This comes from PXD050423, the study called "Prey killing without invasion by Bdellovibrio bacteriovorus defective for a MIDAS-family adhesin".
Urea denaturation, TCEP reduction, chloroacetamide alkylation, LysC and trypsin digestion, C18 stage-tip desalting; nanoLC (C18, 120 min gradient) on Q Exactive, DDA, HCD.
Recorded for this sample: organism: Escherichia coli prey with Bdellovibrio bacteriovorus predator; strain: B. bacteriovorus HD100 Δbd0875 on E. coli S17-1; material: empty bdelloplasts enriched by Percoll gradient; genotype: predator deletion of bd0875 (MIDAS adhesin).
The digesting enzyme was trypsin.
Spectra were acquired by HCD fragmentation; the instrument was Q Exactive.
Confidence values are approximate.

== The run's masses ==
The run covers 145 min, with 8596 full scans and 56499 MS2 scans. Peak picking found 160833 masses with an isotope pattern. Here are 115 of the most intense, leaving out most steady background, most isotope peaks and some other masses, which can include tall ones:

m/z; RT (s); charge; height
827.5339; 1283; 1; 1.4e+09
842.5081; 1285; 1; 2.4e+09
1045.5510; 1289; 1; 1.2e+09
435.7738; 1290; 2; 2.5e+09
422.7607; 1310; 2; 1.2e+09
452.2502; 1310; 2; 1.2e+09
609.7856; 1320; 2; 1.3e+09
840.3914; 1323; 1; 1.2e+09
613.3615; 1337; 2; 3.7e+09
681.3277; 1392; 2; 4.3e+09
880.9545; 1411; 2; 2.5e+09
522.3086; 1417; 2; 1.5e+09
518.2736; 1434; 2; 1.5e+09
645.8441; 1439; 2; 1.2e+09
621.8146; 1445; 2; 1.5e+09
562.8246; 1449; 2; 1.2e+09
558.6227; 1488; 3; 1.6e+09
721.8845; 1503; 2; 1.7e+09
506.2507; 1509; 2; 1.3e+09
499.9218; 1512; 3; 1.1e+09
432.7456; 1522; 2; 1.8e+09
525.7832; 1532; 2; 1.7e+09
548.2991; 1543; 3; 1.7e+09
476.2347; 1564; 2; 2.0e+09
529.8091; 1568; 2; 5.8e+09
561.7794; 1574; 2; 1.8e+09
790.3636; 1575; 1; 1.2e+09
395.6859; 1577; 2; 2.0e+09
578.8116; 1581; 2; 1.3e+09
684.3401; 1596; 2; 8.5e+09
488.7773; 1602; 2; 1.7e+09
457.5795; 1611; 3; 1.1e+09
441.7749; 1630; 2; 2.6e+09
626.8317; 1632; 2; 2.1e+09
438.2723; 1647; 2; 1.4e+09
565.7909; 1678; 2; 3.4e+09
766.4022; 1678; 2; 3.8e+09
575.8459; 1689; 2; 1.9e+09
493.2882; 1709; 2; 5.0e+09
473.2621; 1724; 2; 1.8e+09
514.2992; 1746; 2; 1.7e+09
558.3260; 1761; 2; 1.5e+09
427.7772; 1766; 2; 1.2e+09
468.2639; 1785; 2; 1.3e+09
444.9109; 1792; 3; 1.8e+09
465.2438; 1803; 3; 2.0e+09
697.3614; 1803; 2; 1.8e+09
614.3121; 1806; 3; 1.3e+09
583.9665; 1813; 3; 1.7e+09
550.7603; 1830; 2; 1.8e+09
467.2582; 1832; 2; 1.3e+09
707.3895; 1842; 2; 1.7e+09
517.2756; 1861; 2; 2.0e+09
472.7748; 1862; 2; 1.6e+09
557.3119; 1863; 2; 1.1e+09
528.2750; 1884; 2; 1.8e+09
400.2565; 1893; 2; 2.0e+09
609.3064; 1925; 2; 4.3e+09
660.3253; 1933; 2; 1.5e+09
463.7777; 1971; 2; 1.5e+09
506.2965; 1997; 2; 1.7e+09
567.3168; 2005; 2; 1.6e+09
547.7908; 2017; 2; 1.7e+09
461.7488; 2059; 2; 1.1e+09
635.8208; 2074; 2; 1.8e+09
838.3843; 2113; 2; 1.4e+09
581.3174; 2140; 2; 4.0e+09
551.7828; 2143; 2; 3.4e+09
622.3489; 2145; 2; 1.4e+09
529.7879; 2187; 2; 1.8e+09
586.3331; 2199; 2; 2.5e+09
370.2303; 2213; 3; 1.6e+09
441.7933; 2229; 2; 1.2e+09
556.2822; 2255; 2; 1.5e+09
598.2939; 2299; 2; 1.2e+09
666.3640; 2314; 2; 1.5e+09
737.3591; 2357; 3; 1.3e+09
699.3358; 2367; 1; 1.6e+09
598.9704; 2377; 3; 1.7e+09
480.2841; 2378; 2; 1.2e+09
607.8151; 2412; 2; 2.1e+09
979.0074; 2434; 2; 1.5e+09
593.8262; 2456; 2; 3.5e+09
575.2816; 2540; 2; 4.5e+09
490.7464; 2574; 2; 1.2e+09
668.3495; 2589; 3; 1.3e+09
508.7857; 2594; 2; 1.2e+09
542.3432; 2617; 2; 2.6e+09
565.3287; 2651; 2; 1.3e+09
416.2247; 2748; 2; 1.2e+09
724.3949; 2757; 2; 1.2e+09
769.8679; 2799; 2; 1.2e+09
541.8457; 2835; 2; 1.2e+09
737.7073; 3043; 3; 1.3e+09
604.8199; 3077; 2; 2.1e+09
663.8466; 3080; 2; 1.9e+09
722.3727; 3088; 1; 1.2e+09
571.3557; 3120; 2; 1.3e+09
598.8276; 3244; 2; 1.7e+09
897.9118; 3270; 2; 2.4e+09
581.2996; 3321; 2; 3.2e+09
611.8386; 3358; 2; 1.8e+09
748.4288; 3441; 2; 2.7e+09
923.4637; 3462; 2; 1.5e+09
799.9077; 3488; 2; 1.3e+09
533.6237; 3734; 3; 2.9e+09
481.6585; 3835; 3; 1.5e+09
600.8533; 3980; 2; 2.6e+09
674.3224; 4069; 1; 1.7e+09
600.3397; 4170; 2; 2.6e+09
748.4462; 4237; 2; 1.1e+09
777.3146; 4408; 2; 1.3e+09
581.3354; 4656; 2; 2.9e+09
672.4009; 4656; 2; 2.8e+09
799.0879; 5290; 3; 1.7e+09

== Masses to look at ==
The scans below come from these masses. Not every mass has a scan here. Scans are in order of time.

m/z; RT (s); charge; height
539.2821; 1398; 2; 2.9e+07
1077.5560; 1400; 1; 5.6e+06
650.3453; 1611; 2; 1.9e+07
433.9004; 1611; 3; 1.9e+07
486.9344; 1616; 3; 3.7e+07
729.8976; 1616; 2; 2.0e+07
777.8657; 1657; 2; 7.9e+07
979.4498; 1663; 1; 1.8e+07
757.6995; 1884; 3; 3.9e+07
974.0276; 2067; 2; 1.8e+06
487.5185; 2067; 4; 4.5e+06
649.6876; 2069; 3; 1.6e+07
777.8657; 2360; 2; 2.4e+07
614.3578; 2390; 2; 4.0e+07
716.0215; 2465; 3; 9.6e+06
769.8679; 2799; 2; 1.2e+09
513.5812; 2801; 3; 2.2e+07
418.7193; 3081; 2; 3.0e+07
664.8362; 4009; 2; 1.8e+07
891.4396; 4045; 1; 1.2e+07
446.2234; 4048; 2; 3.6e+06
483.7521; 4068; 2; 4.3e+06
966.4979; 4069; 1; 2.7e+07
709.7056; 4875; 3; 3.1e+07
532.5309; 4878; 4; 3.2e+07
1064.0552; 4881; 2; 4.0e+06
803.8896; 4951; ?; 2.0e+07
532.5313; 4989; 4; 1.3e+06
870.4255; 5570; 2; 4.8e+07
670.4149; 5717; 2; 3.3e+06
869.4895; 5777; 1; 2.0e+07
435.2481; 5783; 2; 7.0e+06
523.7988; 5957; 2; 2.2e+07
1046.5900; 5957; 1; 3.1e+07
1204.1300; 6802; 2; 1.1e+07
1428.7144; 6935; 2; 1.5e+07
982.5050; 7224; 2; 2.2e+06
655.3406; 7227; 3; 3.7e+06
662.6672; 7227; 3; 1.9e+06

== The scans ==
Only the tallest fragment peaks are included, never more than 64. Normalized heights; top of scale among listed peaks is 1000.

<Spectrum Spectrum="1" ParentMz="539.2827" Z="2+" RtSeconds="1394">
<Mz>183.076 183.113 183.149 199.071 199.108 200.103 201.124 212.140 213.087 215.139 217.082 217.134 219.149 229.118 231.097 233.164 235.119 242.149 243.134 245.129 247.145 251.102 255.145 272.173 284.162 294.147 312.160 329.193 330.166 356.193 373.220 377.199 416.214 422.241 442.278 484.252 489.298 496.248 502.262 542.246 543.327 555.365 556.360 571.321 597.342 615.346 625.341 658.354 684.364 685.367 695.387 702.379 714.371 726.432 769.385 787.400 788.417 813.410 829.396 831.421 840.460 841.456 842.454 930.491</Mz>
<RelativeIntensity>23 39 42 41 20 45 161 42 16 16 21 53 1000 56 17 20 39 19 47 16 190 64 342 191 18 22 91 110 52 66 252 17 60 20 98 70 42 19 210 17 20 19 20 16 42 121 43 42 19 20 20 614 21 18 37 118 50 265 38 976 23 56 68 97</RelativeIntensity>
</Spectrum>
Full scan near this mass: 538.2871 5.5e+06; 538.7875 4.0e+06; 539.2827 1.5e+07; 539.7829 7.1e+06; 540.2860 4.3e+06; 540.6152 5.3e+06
Proposed sequence: FVESLETPR 0.99
Interpreted peaks: 219.149 -> a2; 831.421 -> y7; 702.379 -> y6; 255.145 -> y2-NH3; 813.410 -> y7-H2O; 373.220 -> y3; 502.262 -> y4; 272.173 -> y2; 247.145 -> b2; 201.124 -> int SL; 615.346 -> y5; 930.491 -> y8; 484.252 -> y4-H2O; 356.193 -> y3-NH3; 416.214 -> y7²⁺; 229.118 -> int VE; 330.166 -> int ESL; 243.134 -> int LE; 597.342 -> y5-H2O; 199.071 -> int ES-H2O; 183.113 -> int SL-H2O; 217.082 -> int ES; 199.108 -> int TP; 684.364 -> y6-H2O; 231.097 -> int ET; 213.087 -> int ET-H2O; 215.139 -> int LE-CO

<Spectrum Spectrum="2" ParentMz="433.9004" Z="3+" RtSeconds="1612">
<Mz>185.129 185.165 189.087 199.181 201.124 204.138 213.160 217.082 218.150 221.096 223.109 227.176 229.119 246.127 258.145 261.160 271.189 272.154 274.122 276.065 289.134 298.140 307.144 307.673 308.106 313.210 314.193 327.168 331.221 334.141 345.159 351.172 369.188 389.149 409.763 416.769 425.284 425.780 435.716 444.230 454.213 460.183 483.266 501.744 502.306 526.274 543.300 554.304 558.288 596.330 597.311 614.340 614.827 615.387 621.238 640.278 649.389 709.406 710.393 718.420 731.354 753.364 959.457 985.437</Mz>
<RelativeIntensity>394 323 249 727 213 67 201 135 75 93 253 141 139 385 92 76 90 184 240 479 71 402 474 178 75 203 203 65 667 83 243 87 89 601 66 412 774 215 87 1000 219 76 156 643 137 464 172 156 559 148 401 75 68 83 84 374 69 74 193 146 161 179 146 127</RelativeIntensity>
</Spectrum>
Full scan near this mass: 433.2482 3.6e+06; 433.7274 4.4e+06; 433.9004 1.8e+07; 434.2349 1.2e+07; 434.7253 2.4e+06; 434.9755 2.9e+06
Proposed sequence: ALIDC(cam)LAPDRR 0.99
Interpreted peaks: 444.230 -> y7²⁺; 331.221 -> y2; 501.744 -> y8²⁺; 389.149 -> int IDC(cam); 558.288 -> y9²⁺; 526.274 -> y4-NH3; 597.311 -> y5-NH3; 185.129 -> b2; 345.159 -> int C(cam)LA; 313.210 -> y2-H2O; 314.193 -> y2-NH3; 710.393 -> y6-NH3; 272.154 -> y4²⁺; 307.673 -> y5²⁺; 543.300 -> y4; 596.330 -> y5-H2O; 369.188 -> int PDR; 435.716 -> y7-NH3²⁺; 614.340 -> y5; 709.406 -> y6-H2O; 614.827 -> y10²⁺

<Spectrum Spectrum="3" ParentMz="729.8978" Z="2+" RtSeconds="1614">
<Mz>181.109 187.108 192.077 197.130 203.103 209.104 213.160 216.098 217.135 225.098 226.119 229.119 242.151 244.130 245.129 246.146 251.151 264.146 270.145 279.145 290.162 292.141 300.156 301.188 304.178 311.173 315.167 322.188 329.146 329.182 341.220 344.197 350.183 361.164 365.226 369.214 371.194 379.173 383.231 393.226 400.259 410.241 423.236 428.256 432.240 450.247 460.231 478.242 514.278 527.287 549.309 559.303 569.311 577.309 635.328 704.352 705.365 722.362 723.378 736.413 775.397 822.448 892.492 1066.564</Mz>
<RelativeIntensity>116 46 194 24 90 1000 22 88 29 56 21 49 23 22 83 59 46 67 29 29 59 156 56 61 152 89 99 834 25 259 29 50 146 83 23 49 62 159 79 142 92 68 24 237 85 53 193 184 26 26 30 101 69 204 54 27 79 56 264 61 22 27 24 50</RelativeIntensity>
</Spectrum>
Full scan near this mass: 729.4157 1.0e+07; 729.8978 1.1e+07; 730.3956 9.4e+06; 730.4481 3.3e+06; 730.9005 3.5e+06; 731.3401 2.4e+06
Proposed sequence: AHLAPFVPGHSVVQ 0.99
Interpreted peaks: 209.104 -> b2; 322.188 -> b3; 723.378 -> y7; 577.309 -> int PGHSVV; 478.242 -> int PGHSV; 379.173 -> int PGHS; 292.141 -> int PGH; 304.178 -> b3-H2O; 393.226 -> b4; 181.109 -> a2; 245.129 -> int PF; 705.365 -> y7-H2O; 569.311 -> y5; 736.413 -> b7; 246.146 -> y2; 225.098 -> int HS; 635.328 -> int PFVPGH; 344.197 -> int PFV; 1066.564 -> y10; 229.119 -> y2-NH3; 251.151 -> int HL; 187.108 -> int SV; 217.135 -> int PF-CO; 822.448 -> y8; 514.278 -> b10²⁺; 197.130 -> int VP; 423.236 -> int HSVV

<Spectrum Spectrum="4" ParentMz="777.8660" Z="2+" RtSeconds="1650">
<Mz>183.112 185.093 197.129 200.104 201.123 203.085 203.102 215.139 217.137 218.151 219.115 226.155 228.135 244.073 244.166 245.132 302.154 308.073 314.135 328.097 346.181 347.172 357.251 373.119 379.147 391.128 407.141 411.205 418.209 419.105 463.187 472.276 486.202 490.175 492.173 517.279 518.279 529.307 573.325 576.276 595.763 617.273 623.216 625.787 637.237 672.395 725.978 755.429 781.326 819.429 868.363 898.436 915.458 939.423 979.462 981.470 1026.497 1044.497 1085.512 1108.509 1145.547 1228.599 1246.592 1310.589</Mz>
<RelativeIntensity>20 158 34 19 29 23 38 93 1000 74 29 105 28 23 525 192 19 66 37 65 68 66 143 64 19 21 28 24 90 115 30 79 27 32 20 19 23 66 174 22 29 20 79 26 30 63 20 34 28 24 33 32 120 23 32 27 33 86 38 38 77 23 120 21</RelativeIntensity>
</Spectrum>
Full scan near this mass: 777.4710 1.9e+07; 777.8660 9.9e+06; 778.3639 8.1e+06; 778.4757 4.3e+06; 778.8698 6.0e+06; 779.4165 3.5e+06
Proposed sequence: MITTEC(cam)M(ox)VTDLPK 0.99
Interpreted peaks: 217.137 -> a2; 244.166 -> y2; 245.132 -> b2; 573.325 -> y5; 185.093 -> int TT-H2O; 357.251 -> y3; 915.458 -> y8-CH4SO; 226.155 -> y2-H2O; 215.139 -> int IT; 472.276 -> y4; 1145.547 -> y10-CH4SO; 346.181 -> b3; 308.073 -> int C(cam)M(ox); 373.119 -> int TEC(cam)-H2O; 672.395 -> y6; 203.102 -> int TT; 1108.509 -> y9; 755.429 -> y7-CH4SO; 197.129 -> int IT-H2O; 979.462 -> y8; 463.187 -> int M(ox)VTD; 201.123 -> int VT; 407.141 -> int C(cam)M(ox)V; 819.429 -> y7; 576.276 -> b5; 391.128 -> int TEC(cam); 1310.589 -> y11; 492.173 -> int TTEC(cam); 183.112 -> int VT-H2O

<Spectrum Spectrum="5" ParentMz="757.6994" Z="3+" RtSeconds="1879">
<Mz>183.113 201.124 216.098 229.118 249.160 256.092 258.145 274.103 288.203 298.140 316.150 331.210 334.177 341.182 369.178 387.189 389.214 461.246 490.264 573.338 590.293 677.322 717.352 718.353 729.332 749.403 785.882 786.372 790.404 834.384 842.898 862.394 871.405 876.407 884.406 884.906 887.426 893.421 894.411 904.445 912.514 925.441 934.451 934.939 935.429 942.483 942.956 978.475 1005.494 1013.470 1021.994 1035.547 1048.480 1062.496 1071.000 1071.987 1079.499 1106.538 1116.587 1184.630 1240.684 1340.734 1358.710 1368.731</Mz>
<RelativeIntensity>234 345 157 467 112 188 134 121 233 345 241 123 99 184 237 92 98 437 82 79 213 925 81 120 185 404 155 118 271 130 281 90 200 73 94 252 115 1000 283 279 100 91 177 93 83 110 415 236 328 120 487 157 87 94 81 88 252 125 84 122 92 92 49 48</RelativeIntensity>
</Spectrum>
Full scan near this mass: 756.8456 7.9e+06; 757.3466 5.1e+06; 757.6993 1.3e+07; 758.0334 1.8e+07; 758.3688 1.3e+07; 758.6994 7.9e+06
Proposed sequence: unidentified

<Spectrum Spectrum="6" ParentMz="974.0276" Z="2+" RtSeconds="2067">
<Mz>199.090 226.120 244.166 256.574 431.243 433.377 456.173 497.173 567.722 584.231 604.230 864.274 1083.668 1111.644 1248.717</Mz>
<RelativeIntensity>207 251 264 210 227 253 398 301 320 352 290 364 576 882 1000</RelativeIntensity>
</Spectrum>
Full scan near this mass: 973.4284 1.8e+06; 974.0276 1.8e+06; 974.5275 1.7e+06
Proposed sequence: RGFGVPTLIAVHPENDPK 0.60
Interpreted peaks: 1248.717 -> b12; 1111.644 -> b11; 1083.668 -> a11; 456.173 -> int PEND; 244.166 -> y2

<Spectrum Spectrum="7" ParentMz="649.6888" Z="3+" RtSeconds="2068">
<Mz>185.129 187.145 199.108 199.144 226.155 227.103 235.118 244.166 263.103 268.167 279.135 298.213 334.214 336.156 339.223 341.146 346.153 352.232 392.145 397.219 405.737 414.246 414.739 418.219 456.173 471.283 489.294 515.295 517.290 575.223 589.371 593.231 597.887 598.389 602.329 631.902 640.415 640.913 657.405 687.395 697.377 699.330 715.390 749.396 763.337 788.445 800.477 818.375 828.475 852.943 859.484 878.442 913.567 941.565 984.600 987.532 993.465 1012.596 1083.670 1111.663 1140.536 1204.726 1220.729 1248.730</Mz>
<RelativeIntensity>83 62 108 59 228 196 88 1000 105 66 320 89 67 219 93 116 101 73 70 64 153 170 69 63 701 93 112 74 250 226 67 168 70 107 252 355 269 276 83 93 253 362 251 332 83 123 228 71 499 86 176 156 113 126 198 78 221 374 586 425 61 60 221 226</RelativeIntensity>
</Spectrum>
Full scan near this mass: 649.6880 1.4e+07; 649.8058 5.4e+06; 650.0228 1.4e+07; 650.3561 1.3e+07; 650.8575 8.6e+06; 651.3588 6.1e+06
Proposed sequence: RGFGVPTLIAVHPENDPK 0.99
Interpreted peaks: 244.166 -> y2; 456.173 -> int PEND; 1083.670 -> a11; 828.475 -> b8; 1111.663 -> b11; 1012.596 -> b10; 699.330 -> y6; 697.377 -> b7-H2O; 715.390 -> b7; 517.290 -> b5; 226.155 -> y2-H2O; 800.477 -> a8; 1248.730 -> b12; 1220.729 -> a12; 984.600 -> a10; 405.737 -> b8-H2O²⁺; 941.565 -> b9; 341.146 -> int PEN; 913.567 -> a9; 489.294 -> a5; 687.395 -> a7; 471.283 -> b9²⁺; 298.213 -> int LIA; 818.375 -> y7-H2O; 414.739 -> b8²⁺; 418.219 -> b4
Probable co-eluting peptide: SAFDEFSTPAAR/2 at m/z 649.81, with 414.246 -> y4; 515.295 -> y5; 602.329 -> y6; 749.396 -> y7; 878.442 -> y8; 993.465 -> y9; 1140.536 -> y10

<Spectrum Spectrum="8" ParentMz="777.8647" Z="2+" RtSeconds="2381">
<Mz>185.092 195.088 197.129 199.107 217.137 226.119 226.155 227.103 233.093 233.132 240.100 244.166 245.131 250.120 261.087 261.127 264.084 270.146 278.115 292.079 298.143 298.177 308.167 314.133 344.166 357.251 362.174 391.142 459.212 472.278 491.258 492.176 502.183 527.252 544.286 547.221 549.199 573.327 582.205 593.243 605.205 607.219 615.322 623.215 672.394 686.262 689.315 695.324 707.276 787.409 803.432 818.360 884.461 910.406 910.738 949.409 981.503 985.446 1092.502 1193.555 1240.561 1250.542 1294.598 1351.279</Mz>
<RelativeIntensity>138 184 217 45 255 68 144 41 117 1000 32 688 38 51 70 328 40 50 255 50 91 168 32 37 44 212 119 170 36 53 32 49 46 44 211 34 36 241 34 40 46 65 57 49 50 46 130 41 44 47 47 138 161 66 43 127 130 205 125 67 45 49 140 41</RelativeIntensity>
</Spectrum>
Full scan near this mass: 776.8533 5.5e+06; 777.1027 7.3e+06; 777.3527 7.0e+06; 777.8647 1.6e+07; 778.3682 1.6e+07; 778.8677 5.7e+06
The same precursor as scan 4, but 12 min later. A modification may sit on another residue here, which would move the fragments between the two sites. The peaks in common include that scan's y2, y3, y4, y5 and y6.
Proposed sequence: M(ox)ITTEC(cam)MVTDLPK 0.99
Interpreted peaks: 233.132 -> a2; 244.166 -> y2; 261.127 -> b2; 573.327 -> y5; 197.129 -> b2-CH4SO; 357.251 -> y3; 298.177 -> b3-CH4SO; 226.155 -> y2-H2O; 1294.598 -> y11; 1092.502 -> y9; 362.174 -> b3; 1193.555 -> y10; 472.278 -> y4; 292.079 -> int C(cam)M; 672.394 -> y6; 492.176 -> int TTEC(cam); 803.432 -> y7; 344.166 -> b3-H2O; 264.084 -> int C(cam)M-CO

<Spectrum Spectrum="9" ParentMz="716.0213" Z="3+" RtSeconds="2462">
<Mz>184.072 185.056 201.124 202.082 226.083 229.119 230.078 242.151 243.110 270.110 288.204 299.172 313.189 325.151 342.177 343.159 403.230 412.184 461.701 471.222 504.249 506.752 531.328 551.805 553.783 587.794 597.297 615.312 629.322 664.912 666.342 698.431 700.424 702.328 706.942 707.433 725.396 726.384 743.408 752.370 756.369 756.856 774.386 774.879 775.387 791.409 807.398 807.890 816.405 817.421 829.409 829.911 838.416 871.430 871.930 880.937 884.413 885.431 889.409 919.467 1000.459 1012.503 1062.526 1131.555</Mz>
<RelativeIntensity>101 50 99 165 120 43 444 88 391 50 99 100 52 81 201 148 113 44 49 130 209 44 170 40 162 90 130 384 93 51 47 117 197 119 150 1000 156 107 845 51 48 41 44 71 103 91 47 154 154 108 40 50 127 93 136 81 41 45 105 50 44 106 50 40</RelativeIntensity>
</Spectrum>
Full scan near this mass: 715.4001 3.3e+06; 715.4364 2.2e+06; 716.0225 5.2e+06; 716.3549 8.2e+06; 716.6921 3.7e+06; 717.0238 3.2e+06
Proposed sequence: no reliable match

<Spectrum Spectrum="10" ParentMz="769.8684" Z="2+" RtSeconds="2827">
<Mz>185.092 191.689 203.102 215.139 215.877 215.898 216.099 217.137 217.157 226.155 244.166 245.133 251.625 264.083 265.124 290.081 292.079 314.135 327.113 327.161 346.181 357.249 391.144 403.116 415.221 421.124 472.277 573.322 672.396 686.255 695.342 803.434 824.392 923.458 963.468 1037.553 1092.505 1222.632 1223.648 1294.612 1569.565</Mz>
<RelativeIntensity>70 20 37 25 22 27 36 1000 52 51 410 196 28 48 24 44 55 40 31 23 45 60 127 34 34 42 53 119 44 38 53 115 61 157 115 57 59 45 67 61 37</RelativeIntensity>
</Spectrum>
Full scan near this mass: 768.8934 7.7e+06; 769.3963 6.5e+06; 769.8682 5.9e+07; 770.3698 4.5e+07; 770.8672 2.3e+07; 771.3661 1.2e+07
Against scan 8, the neutral mass is about 15.99 Da lighter. Shared peaks include scan 8's y2, y3, y4, y5, y6, y7, y9 and y11. Moved by the same mass: scan 8's b2 to 245.133, b3 to 346.181.
Proposed sequence: MITTEC(cam)MVTDLPK 0.99
Interpreted peaks: 217.137 -> a2; 244.166 -> y2; 245.133 -> b2; 391.144 -> int C(cam)MV; 573.322 -> y5; 803.434 -> y7; 963.468 -> y8; 185.092 -> int TT-H2O; 1294.612 -> y11; 357.249 -> y3; 1092.505 -> y9; 292.079 -> int C(cam)M; 472.277 -> y4; 695.342 -> y12-H2O²⁺; 226.155 -> y2-H2O; 264.083 -> int C(cam)M-CO; 346.181 -> b3; 672.396 -> y6; 290.081 -> int EC(cam); 421.124 -> int EC(cam)M; 203.102 -> int TT; 215.139 -> int IT

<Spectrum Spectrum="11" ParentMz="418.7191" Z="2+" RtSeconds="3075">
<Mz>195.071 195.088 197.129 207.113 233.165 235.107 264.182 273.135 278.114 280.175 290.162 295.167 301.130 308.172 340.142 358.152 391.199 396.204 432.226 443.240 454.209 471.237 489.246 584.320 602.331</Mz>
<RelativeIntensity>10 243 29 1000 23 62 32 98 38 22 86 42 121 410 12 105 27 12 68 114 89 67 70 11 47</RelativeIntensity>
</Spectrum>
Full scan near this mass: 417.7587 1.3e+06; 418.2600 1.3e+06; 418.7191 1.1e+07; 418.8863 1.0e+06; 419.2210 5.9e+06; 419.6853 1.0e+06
Proposed sequence: SFLGHYL 0.80
Interpreted peaks: 207.113 -> a2; 308.172 -> int LGH; 195.088 -> int GH; 301.130 -> int HY; 358.152 -> int GHY; 273.135 -> int HY-CO; 489.246 -> y4; 432.226 -> y3; 471.237 -> y4-H2O; 235.107 -> b2; 602.331 -> y5; 295.167 -> y2

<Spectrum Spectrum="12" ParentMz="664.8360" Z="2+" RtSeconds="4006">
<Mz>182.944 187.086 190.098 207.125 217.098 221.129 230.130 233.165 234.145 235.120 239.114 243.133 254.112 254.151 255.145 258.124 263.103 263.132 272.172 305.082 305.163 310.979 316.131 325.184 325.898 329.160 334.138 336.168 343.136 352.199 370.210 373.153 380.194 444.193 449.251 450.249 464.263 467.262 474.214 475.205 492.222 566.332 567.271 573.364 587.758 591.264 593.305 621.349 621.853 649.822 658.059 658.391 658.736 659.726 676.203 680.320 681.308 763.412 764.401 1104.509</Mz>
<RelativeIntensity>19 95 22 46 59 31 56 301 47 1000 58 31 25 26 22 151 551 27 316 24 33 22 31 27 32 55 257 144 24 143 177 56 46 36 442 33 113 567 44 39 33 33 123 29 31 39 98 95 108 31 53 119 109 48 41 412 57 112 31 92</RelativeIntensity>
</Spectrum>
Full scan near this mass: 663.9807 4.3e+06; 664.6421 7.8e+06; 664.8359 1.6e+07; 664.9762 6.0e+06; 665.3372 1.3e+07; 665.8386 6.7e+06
Proposed sequence: FDAWAATVPHTI 0.99
Interpreted peaks: 467.262 -> y4; 263.103 -> b2; 449.251 -> y4-H2O; 334.138 -> b3; 370.210 -> y3; 336.168 -> int PHT; 352.199 -> y3-H2O; 373.153 -> int DAW; 329.160 -> int AWA; 591.264 -> b5; 566.332 -> y5; 316.131 -> b3-H2O; 325.184 -> y6-H2O²⁺

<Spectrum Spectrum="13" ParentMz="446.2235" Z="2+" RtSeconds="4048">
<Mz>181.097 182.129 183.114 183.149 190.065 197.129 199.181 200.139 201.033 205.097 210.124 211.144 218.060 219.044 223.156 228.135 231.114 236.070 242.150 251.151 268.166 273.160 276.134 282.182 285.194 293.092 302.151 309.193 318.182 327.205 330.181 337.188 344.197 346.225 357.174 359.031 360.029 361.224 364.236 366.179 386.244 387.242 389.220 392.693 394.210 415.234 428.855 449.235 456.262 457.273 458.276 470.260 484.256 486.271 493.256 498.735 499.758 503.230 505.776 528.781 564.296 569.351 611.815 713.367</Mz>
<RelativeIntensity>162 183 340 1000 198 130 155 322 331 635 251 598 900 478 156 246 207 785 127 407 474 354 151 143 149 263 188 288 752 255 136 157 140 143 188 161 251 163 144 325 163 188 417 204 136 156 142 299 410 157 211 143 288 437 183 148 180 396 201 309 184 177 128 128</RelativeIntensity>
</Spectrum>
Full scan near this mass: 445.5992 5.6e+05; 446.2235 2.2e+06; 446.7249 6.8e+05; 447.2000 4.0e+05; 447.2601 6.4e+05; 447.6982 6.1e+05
Proposed sequence: FGLAPLGC(cam)G 0.99
Interpreted peaks: 218.060 -> y2-H2O; 236.070 -> y2; 318.182 -> b3; 205.097 -> b2; 268.166 -> int PLG; 486.271 -> b5; 389.220 -> b4; 503.230 -> y5; 293.092 -> y3; 458.276 -> a5; 361.224 -> a4; 282.182 -> int LAP; 242.150 -> int GLA

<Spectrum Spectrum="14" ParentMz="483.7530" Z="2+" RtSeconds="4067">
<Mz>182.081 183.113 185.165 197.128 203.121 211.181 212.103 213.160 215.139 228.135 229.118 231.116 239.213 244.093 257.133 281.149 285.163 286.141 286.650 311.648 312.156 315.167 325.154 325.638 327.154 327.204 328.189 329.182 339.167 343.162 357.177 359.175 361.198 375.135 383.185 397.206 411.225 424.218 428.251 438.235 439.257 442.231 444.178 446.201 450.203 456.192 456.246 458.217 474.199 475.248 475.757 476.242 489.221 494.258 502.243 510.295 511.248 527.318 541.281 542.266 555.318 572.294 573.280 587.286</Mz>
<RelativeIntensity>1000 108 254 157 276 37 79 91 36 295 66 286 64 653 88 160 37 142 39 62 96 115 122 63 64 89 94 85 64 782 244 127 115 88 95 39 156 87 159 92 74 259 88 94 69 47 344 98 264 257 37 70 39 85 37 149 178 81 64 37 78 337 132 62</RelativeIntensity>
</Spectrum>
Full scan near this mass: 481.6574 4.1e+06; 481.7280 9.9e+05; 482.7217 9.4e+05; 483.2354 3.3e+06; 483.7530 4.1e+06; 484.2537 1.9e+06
Proposed sequence: VLDGAVMVY 0.99
Interpreted peaks: 182.081 -> y1; 343.162 -> int DGAV; 244.093 -> int DGA; 456.246 -> b5; 228.135 -> int GAV; 475.248 -> parent-NH3²⁺; 185.165 -> a2; 357.177 -> int LDGA; 281.149 -> y2; 428.251 -> a5; 286.141 -> int LDG; 359.175 -> int GAVM; 328.189 -> b3; 438.235 -> b5-H2O; 213.160 -> b2; 527.318 -> a6; 555.318 -> b6

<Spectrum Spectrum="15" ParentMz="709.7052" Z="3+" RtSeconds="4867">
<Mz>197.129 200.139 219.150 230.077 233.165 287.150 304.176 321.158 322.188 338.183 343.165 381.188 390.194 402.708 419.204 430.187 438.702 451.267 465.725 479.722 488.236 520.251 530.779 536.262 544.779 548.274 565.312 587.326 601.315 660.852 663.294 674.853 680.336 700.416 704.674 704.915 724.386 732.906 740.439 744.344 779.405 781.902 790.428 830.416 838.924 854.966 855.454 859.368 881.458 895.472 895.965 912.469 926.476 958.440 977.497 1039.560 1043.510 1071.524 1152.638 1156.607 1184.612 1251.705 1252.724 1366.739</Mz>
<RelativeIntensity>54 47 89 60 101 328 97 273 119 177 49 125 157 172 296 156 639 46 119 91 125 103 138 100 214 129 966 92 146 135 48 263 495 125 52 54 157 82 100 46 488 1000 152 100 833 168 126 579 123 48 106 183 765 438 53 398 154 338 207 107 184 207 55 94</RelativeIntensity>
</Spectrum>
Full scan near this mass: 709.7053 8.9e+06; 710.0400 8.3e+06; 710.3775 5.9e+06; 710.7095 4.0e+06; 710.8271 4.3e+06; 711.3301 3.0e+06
Proposed sequence: FRDEGRDVLLFVDNIYR 0.99
Interpreted peaks: 781.902 -> b13²⁺; 565.312 -> y4; 838.924 -> b14²⁺; 926.476 -> y7; 438.702 -> b7²⁺; 859.368 -> b7-NH3; 680.336 -> y5; 779.405 -> y6; 958.440 -> b8-NH3; 1039.560 -> y8; 1071.524 -> b9-NH3; 287.150 -> b2-NH3; 419.204 -> b3; 321.158 -> y2-NH3; 674.853 -> b11²⁺; 544.779 -> b9²⁺; 1152.638 -> y9; 1251.705 -> y10; 1184.612 -> b10-NH3; 912.469 -> y15²⁺; 338.183 -> y2; 854.966 -> y14²⁺; 724.386 -> b12²⁺; 430.187 -> b7-NH3²⁺; 790.428 -> y13²⁺; 601.315 -> b10²⁺; 381.188 -> b6²⁺; 488.236 -> b8²⁺; 536.262 -> b9-NH3²⁺; 830.416 -> b14-NH3²⁺; 304.176 -> b2; 1366.739 -> y11; 479.722 -> b8-NH3²⁺; 230.077 -> int DN; 895.472 -> b15²⁺; 744.344 -> b6-NH3; 451.267 -> y3

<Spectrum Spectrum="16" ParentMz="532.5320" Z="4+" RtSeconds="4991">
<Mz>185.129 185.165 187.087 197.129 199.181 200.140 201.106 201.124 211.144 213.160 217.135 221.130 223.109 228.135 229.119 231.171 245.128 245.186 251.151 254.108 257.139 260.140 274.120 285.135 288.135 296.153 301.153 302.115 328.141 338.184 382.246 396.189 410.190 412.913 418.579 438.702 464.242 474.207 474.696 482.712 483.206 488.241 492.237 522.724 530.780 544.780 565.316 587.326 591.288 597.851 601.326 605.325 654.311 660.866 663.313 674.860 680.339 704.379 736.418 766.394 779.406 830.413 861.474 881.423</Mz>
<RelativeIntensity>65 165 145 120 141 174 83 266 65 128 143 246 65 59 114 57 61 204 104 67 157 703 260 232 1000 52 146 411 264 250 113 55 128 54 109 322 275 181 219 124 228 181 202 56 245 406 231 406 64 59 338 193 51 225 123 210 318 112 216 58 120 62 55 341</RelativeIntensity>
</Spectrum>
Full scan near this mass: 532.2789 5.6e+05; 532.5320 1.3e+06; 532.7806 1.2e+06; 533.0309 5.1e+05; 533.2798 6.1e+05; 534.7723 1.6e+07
The same neutral mass as scan 15, at another charge, but 2 min later. The peaks in common include that scan's b8²⁺, b9²⁺, b10²⁺, b11²⁺, y2, y4, y5 and y6.
Proposed sequence: FRDEGRDVLLFVDNIYR 0.99
Interpreted peaks: 544.780 -> b9²⁺; 601.326 -> b10²⁺; 438.702 -> b7²⁺; 680.339 -> y5; 338.184 -> y2; 565.316 -> y4; 674.860 -> b11²⁺; 488.241 -> b8²⁺; 663.313 -> y5-NH3; 779.406 -> y6; 830.413 -> b14-NH3²⁺

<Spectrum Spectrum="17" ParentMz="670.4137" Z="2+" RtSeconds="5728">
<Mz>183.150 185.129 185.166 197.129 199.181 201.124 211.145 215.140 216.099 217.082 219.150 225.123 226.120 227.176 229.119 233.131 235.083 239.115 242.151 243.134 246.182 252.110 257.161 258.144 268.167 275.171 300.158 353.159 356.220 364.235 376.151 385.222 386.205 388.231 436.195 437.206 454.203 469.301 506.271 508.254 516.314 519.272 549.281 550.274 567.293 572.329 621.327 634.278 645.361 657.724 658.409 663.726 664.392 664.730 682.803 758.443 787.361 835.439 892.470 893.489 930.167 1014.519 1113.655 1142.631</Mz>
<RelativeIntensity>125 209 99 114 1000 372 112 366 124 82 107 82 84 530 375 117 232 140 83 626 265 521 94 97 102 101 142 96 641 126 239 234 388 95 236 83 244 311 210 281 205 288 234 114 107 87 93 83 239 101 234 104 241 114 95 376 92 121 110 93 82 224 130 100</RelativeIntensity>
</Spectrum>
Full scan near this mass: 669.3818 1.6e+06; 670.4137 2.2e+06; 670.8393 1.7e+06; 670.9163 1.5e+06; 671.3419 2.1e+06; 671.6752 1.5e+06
Proposed sequence: IIELLLELQQK 0.99
Interpreted peaks: 199.181 -> a2; 356.220 -> b3; 227.176 -> b2; 386.205 -> y3-NH3; 758.443 -> y6; 469.301 -> b4; 645.361 -> y5; 385.222 -> y3-H2O; 516.314 -> y4; 1113.655 -> y9; 275.171 -> y2; 258.144 -> y2-NH3; 257.161 -> y2-H2O

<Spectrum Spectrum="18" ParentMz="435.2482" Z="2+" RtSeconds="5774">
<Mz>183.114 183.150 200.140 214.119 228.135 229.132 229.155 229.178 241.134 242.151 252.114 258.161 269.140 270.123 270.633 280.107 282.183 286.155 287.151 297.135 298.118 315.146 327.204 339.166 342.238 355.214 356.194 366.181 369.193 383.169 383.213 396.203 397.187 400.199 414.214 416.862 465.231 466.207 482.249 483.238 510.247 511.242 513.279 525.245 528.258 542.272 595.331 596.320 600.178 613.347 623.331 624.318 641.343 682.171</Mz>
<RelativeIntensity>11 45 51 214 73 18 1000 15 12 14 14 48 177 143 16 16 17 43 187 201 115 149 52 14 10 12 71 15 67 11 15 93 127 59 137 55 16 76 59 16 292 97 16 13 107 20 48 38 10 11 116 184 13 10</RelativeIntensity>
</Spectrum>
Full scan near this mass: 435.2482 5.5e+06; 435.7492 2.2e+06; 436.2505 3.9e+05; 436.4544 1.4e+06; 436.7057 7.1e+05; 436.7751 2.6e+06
Proposed sequence: QWVNLPL 0.85
Interpreted peaks: 229.155 -> y2; 510.247 -> b4-H2O; 214.119 -> int VN; 297.135 -> b2-H2O; 287.151 -> a2; 624.318 -> b5-NH3; 315.146 -> b2; 414.214 -> b3; 397.187 -> b3-NH3; 623.331 -> b5-H2O; 298.118 -> b2-NH3; 528.258 -> b4; 396.203 -> b3-H2O; 228.135 -> int NL; 400.199 -> int WVN; 327.204 -> int VNL; 200.140 -> int NL-CO; 258.161 -> int WV-CO; 286.155 -> int WV; 513.279 -> int WVNL; 641.343 -> b5; 613.347 -> a5; 342.238 -> y3

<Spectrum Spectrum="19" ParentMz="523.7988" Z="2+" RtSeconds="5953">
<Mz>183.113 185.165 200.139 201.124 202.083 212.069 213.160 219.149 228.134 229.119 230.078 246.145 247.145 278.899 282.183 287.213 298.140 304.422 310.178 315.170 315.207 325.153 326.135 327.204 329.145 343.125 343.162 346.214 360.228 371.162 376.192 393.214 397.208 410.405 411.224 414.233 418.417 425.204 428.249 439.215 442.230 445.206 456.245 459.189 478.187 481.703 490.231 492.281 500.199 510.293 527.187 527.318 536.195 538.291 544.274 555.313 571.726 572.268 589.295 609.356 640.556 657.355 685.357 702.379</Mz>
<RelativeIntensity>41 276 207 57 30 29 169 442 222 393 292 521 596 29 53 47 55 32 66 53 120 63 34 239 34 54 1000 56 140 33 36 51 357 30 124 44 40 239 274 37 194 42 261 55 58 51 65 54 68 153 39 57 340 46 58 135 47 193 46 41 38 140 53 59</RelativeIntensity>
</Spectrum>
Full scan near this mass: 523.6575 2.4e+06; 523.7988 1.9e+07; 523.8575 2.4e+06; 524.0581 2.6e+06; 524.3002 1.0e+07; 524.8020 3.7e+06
Proposed sequence: LDNLVFVIN 0.98
Interpreted peaks: 343.162 -> b3; 246.145 -> y2; 229.119 -> b2; 428.249 -> a4; 456.245 -> b4; 327.204 -> y3-H2O; 228.134 -> y2-H2O; 442.230 -> int DNLV; 360.228 -> int LVF; 555.313 -> b5; 325.153 -> b3-H2O; 702.379 -> b6; 201.124 -> a2; 527.318 -> a5; 346.214 -> int VFV; 492.281 -> y4; 685.357 -> b6-NH3; 315.170 -> a3; 538.291 -> b5-NH3; 439.215 -> b4-NH3; 326.135 -> b3-NH3

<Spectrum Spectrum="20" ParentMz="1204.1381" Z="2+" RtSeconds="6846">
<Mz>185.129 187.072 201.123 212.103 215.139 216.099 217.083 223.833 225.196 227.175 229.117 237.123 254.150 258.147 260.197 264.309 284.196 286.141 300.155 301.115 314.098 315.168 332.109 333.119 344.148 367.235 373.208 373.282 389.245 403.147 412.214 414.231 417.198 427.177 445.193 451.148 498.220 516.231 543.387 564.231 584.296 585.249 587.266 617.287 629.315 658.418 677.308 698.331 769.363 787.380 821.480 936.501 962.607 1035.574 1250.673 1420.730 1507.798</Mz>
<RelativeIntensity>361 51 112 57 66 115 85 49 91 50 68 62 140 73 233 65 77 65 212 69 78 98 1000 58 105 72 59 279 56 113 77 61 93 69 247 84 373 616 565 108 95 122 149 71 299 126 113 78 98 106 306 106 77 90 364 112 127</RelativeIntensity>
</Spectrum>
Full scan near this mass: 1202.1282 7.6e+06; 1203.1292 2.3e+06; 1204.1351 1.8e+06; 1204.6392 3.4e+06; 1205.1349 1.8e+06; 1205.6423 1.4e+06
Proposed sequence: AITDDIASLSAVSQVDYDGIILK 0.98
Interpreted peaks: 332.109 -> int TDD; 516.231 -> b5; 543.387 -> y5; 498.220 -> b5-H2O; 1250.673 -> y11; 185.129 -> b2; 821.480 -> y7; 629.315 -> b6; 373.282 -> y3; 445.193 -> int ITDD; 260.197 -> y2; 300.155 -> int DIA; 1507.798 -> y14; 658.418 -> y6; 216.099 -> int SQ; 201.123 -> int SL; 787.380 -> b8; 936.501 -> y8; 344.148 -> int DDI; 315.168 -> int VSQ; 1035.574 -> y9; 217.083 -> int TD; 451.148 -> int DYDG; 314.098 -> int TDD-H2O; 284.196 -> int GII; 258.147 -> int SAV; 229.117 -> int DI; 215.139 -> int IT; 286.141 -> int DGI; 227.175 -> int II

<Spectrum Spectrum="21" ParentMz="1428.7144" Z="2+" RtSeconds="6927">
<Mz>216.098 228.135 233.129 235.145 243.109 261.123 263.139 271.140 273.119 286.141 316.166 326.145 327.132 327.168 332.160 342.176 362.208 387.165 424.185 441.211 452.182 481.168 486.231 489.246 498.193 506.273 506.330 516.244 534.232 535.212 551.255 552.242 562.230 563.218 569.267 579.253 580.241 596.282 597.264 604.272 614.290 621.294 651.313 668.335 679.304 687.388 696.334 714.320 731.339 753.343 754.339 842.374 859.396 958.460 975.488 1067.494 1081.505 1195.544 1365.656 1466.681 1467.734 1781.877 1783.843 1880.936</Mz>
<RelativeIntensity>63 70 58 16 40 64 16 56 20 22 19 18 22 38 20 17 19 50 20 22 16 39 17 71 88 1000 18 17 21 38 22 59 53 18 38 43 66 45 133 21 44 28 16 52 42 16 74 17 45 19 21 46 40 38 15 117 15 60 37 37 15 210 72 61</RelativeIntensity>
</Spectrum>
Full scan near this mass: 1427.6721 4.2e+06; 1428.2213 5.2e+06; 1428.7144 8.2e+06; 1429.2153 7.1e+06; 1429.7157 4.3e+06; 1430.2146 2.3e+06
Proposed sequence: VQNTNGVYVVPAFTGLGAPYWDPYAR picked at isotope +1 0.90
Interpreted peaks: 506.273 -> y4; 1781.877 -> y16; 597.264 -> b6-NH3; 1067.494 -> y8; 696.334 -> b7-NH3; 489.246 -> y4-NH3; 228.135 -> b2; 261.123 -> int PY; 216.098 -> int NT; 1880.936 -> y17; 1195.544 -> y10; 233.129 -> int PY-CO; 271.140 -> int NGV; 562.230 -> int PYWD; 596.282 -> b6-H2O; 614.290 -> b6; 243.109 -> int QN; 859.396 -> b8-NH3; 958.460 -> b9-NH3; 1365.656 -> y12; 1466.681 -> y13; 621.294 -> y5; 604.272 -> y5-NH3; 273.119 -> int TNG; 332.160 -> int APY; 362.208 -> int VYV; 316.166 -> int PAF; 342.176 -> b3; 263.139 -> int VY; 235.145 -> int VY-CO; 975.488 -> b9

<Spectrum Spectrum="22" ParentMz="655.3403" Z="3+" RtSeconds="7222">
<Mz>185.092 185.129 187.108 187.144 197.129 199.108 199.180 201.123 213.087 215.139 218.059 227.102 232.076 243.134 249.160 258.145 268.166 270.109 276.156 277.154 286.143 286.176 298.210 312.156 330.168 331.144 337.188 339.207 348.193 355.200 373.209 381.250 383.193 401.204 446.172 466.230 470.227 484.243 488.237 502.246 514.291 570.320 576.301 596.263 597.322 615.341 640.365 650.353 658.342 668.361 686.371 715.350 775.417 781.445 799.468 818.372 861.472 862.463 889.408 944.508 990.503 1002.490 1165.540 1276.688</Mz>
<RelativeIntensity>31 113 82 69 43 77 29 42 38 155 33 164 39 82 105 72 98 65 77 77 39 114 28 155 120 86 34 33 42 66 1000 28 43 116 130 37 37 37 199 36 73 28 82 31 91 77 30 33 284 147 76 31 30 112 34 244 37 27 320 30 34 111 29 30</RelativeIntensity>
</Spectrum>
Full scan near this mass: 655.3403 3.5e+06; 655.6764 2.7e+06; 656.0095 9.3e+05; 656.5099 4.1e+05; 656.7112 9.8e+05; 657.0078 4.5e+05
Proposed sequence: ATLDTLALYLAC(cam)GIDPEK 0.99
Interpreted peaks: 373.209 -> y3; 889.408 -> y8; 658.342 -> y6; 818.372 -> y7; 488.237 -> y4; 227.102 -> int PE; 312.156 -> int TLD-H2O; 215.139 -> int TL; 668.361 -> b7-H2O; 446.172 -> int C(cam)GID; 330.168 -> int TLD; 401.204 -> b4; 286.176 -> b3; 185.129 -> int LA; 781.445 -> b8-H2O; 1002.490 -> y9; 249.160 -> int LY-CO; 268.166 -> b3-H2O; 597.322 -> b6-H2O; 331.144 -> int C(cam)GI; 187.108 -> y3²⁺; 615.341 -> b6; 276.156 -> y2; 199.108 -> int PE-CO; 277.154 -> int LY; 686.371 -> b7; 258.145 -> y2-H2O; 187.144 -> int TL-CO; 355.200 -> y3-H2O; 383.193 -> b4-H2O; 197.129 -> int TL-H2O; 348.193 -> int ALY; 232.076 -> int AC(cam); 286.143 -> int GID; 213.087 -> int DP; 470.227 -> y4-H2O; 484.243 -> b5-H2O; 502.246 -> b5; 799.468 -> b8; 218.059 -> int C(cam)G; 185.092 -> int DP-CO; 944.508 -> b9-H2O; 1165.540 -> y10

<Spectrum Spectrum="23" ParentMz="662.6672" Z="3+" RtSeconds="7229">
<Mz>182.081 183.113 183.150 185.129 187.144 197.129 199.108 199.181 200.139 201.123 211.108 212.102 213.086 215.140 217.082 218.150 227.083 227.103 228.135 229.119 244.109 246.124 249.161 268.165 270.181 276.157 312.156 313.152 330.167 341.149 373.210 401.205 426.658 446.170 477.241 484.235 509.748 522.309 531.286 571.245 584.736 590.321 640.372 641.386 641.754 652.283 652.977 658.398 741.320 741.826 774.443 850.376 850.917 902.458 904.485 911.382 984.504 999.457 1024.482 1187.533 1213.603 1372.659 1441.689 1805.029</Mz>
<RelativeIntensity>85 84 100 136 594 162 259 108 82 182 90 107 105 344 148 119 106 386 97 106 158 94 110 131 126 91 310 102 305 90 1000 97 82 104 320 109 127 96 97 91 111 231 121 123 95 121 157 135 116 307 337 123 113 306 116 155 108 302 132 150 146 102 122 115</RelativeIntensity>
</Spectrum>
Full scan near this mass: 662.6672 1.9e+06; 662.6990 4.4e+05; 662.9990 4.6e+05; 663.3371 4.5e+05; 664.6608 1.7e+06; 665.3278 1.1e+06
Proposed sequence: ATLDTLALYLAC(cam)GIDPEK and a sodium ion in place of a proton (+21.982 Da), position not fixed by the fragments 0.40
Interpreted peaks: 373.210 -> y3; 312.156 -> y5²⁺; 330.167 -> int TLD; 1187.533 -> y10; 1024.482 -> y9; 268.165 -> b3-H2O; 850.917 -> y15²⁺; 401.205 -> b4; 276.157 -> y2

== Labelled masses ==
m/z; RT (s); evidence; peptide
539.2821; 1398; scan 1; FVESLETPR
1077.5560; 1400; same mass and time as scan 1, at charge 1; FVESLETPR
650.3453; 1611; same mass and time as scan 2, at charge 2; ALIDC(cam)LAPDRR
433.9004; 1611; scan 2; ALIDC(cam)LAPDRR
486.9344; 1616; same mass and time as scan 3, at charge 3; AHLAPFVPGHSVVQ
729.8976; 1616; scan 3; AHLAPFVPGHSVVQ
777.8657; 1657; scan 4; MITTEC(cam)M(ox)VTDLPK
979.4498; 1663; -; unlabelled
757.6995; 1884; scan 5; unlabelled
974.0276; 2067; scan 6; RGFGVPTLIAVHPENDPK (uncertain)
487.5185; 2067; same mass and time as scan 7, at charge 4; RGFGVPTLIAVHPENDPK
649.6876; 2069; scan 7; RGFGVPTLIAVHPENDPK
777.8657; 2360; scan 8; M(ox)ITTEC(cam)MVTDLPK
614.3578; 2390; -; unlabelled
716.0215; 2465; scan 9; unlabelled
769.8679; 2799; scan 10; MITTEC(cam)MVTDLPK
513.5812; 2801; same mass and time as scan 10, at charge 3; MITTEC(cam)MVTDLPK
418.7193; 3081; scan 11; SFLGHYL (uncertain)
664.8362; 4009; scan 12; FDAWAATVPHTI
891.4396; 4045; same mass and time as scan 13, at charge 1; FGLAPLGC(cam)G
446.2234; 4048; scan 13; FGLAPLGC(cam)G
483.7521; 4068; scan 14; VLDGAVMVY
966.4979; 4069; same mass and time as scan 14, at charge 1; VLDGAVMVY
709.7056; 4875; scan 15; FRDEGRDVLLFVDNIYR
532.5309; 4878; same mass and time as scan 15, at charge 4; FRDEGRDVLLFVDNIYR
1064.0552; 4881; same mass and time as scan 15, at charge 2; FRDEGRDVLLFVDNIYR
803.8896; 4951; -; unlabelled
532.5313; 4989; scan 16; FRDEGRDVLLFVDNIYR
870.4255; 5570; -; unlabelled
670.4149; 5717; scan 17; IIELLLELQQK
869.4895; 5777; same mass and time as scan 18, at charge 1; QWVNLPL
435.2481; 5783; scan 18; QWVNLPL
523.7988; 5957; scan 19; LDNLVFVIN
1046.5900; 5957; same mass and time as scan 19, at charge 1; LDNLVFVIN
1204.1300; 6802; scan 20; AITDDIASLSAVSQVDYDGIILK
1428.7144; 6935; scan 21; VQNTNGVYVVPAFTGLGAPYWDPYAR picked at isotope +1
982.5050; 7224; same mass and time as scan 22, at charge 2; ATLDTLALYLAC(cam)GIDPEK
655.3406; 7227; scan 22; ATLDTLALYLAC(cam)GIDPEK
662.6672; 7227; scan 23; ATLDTLALYLAC(cam)GIDPEK with a sodium ion in place of a proton (+21.982 Da) (unlocalised) (only a guess)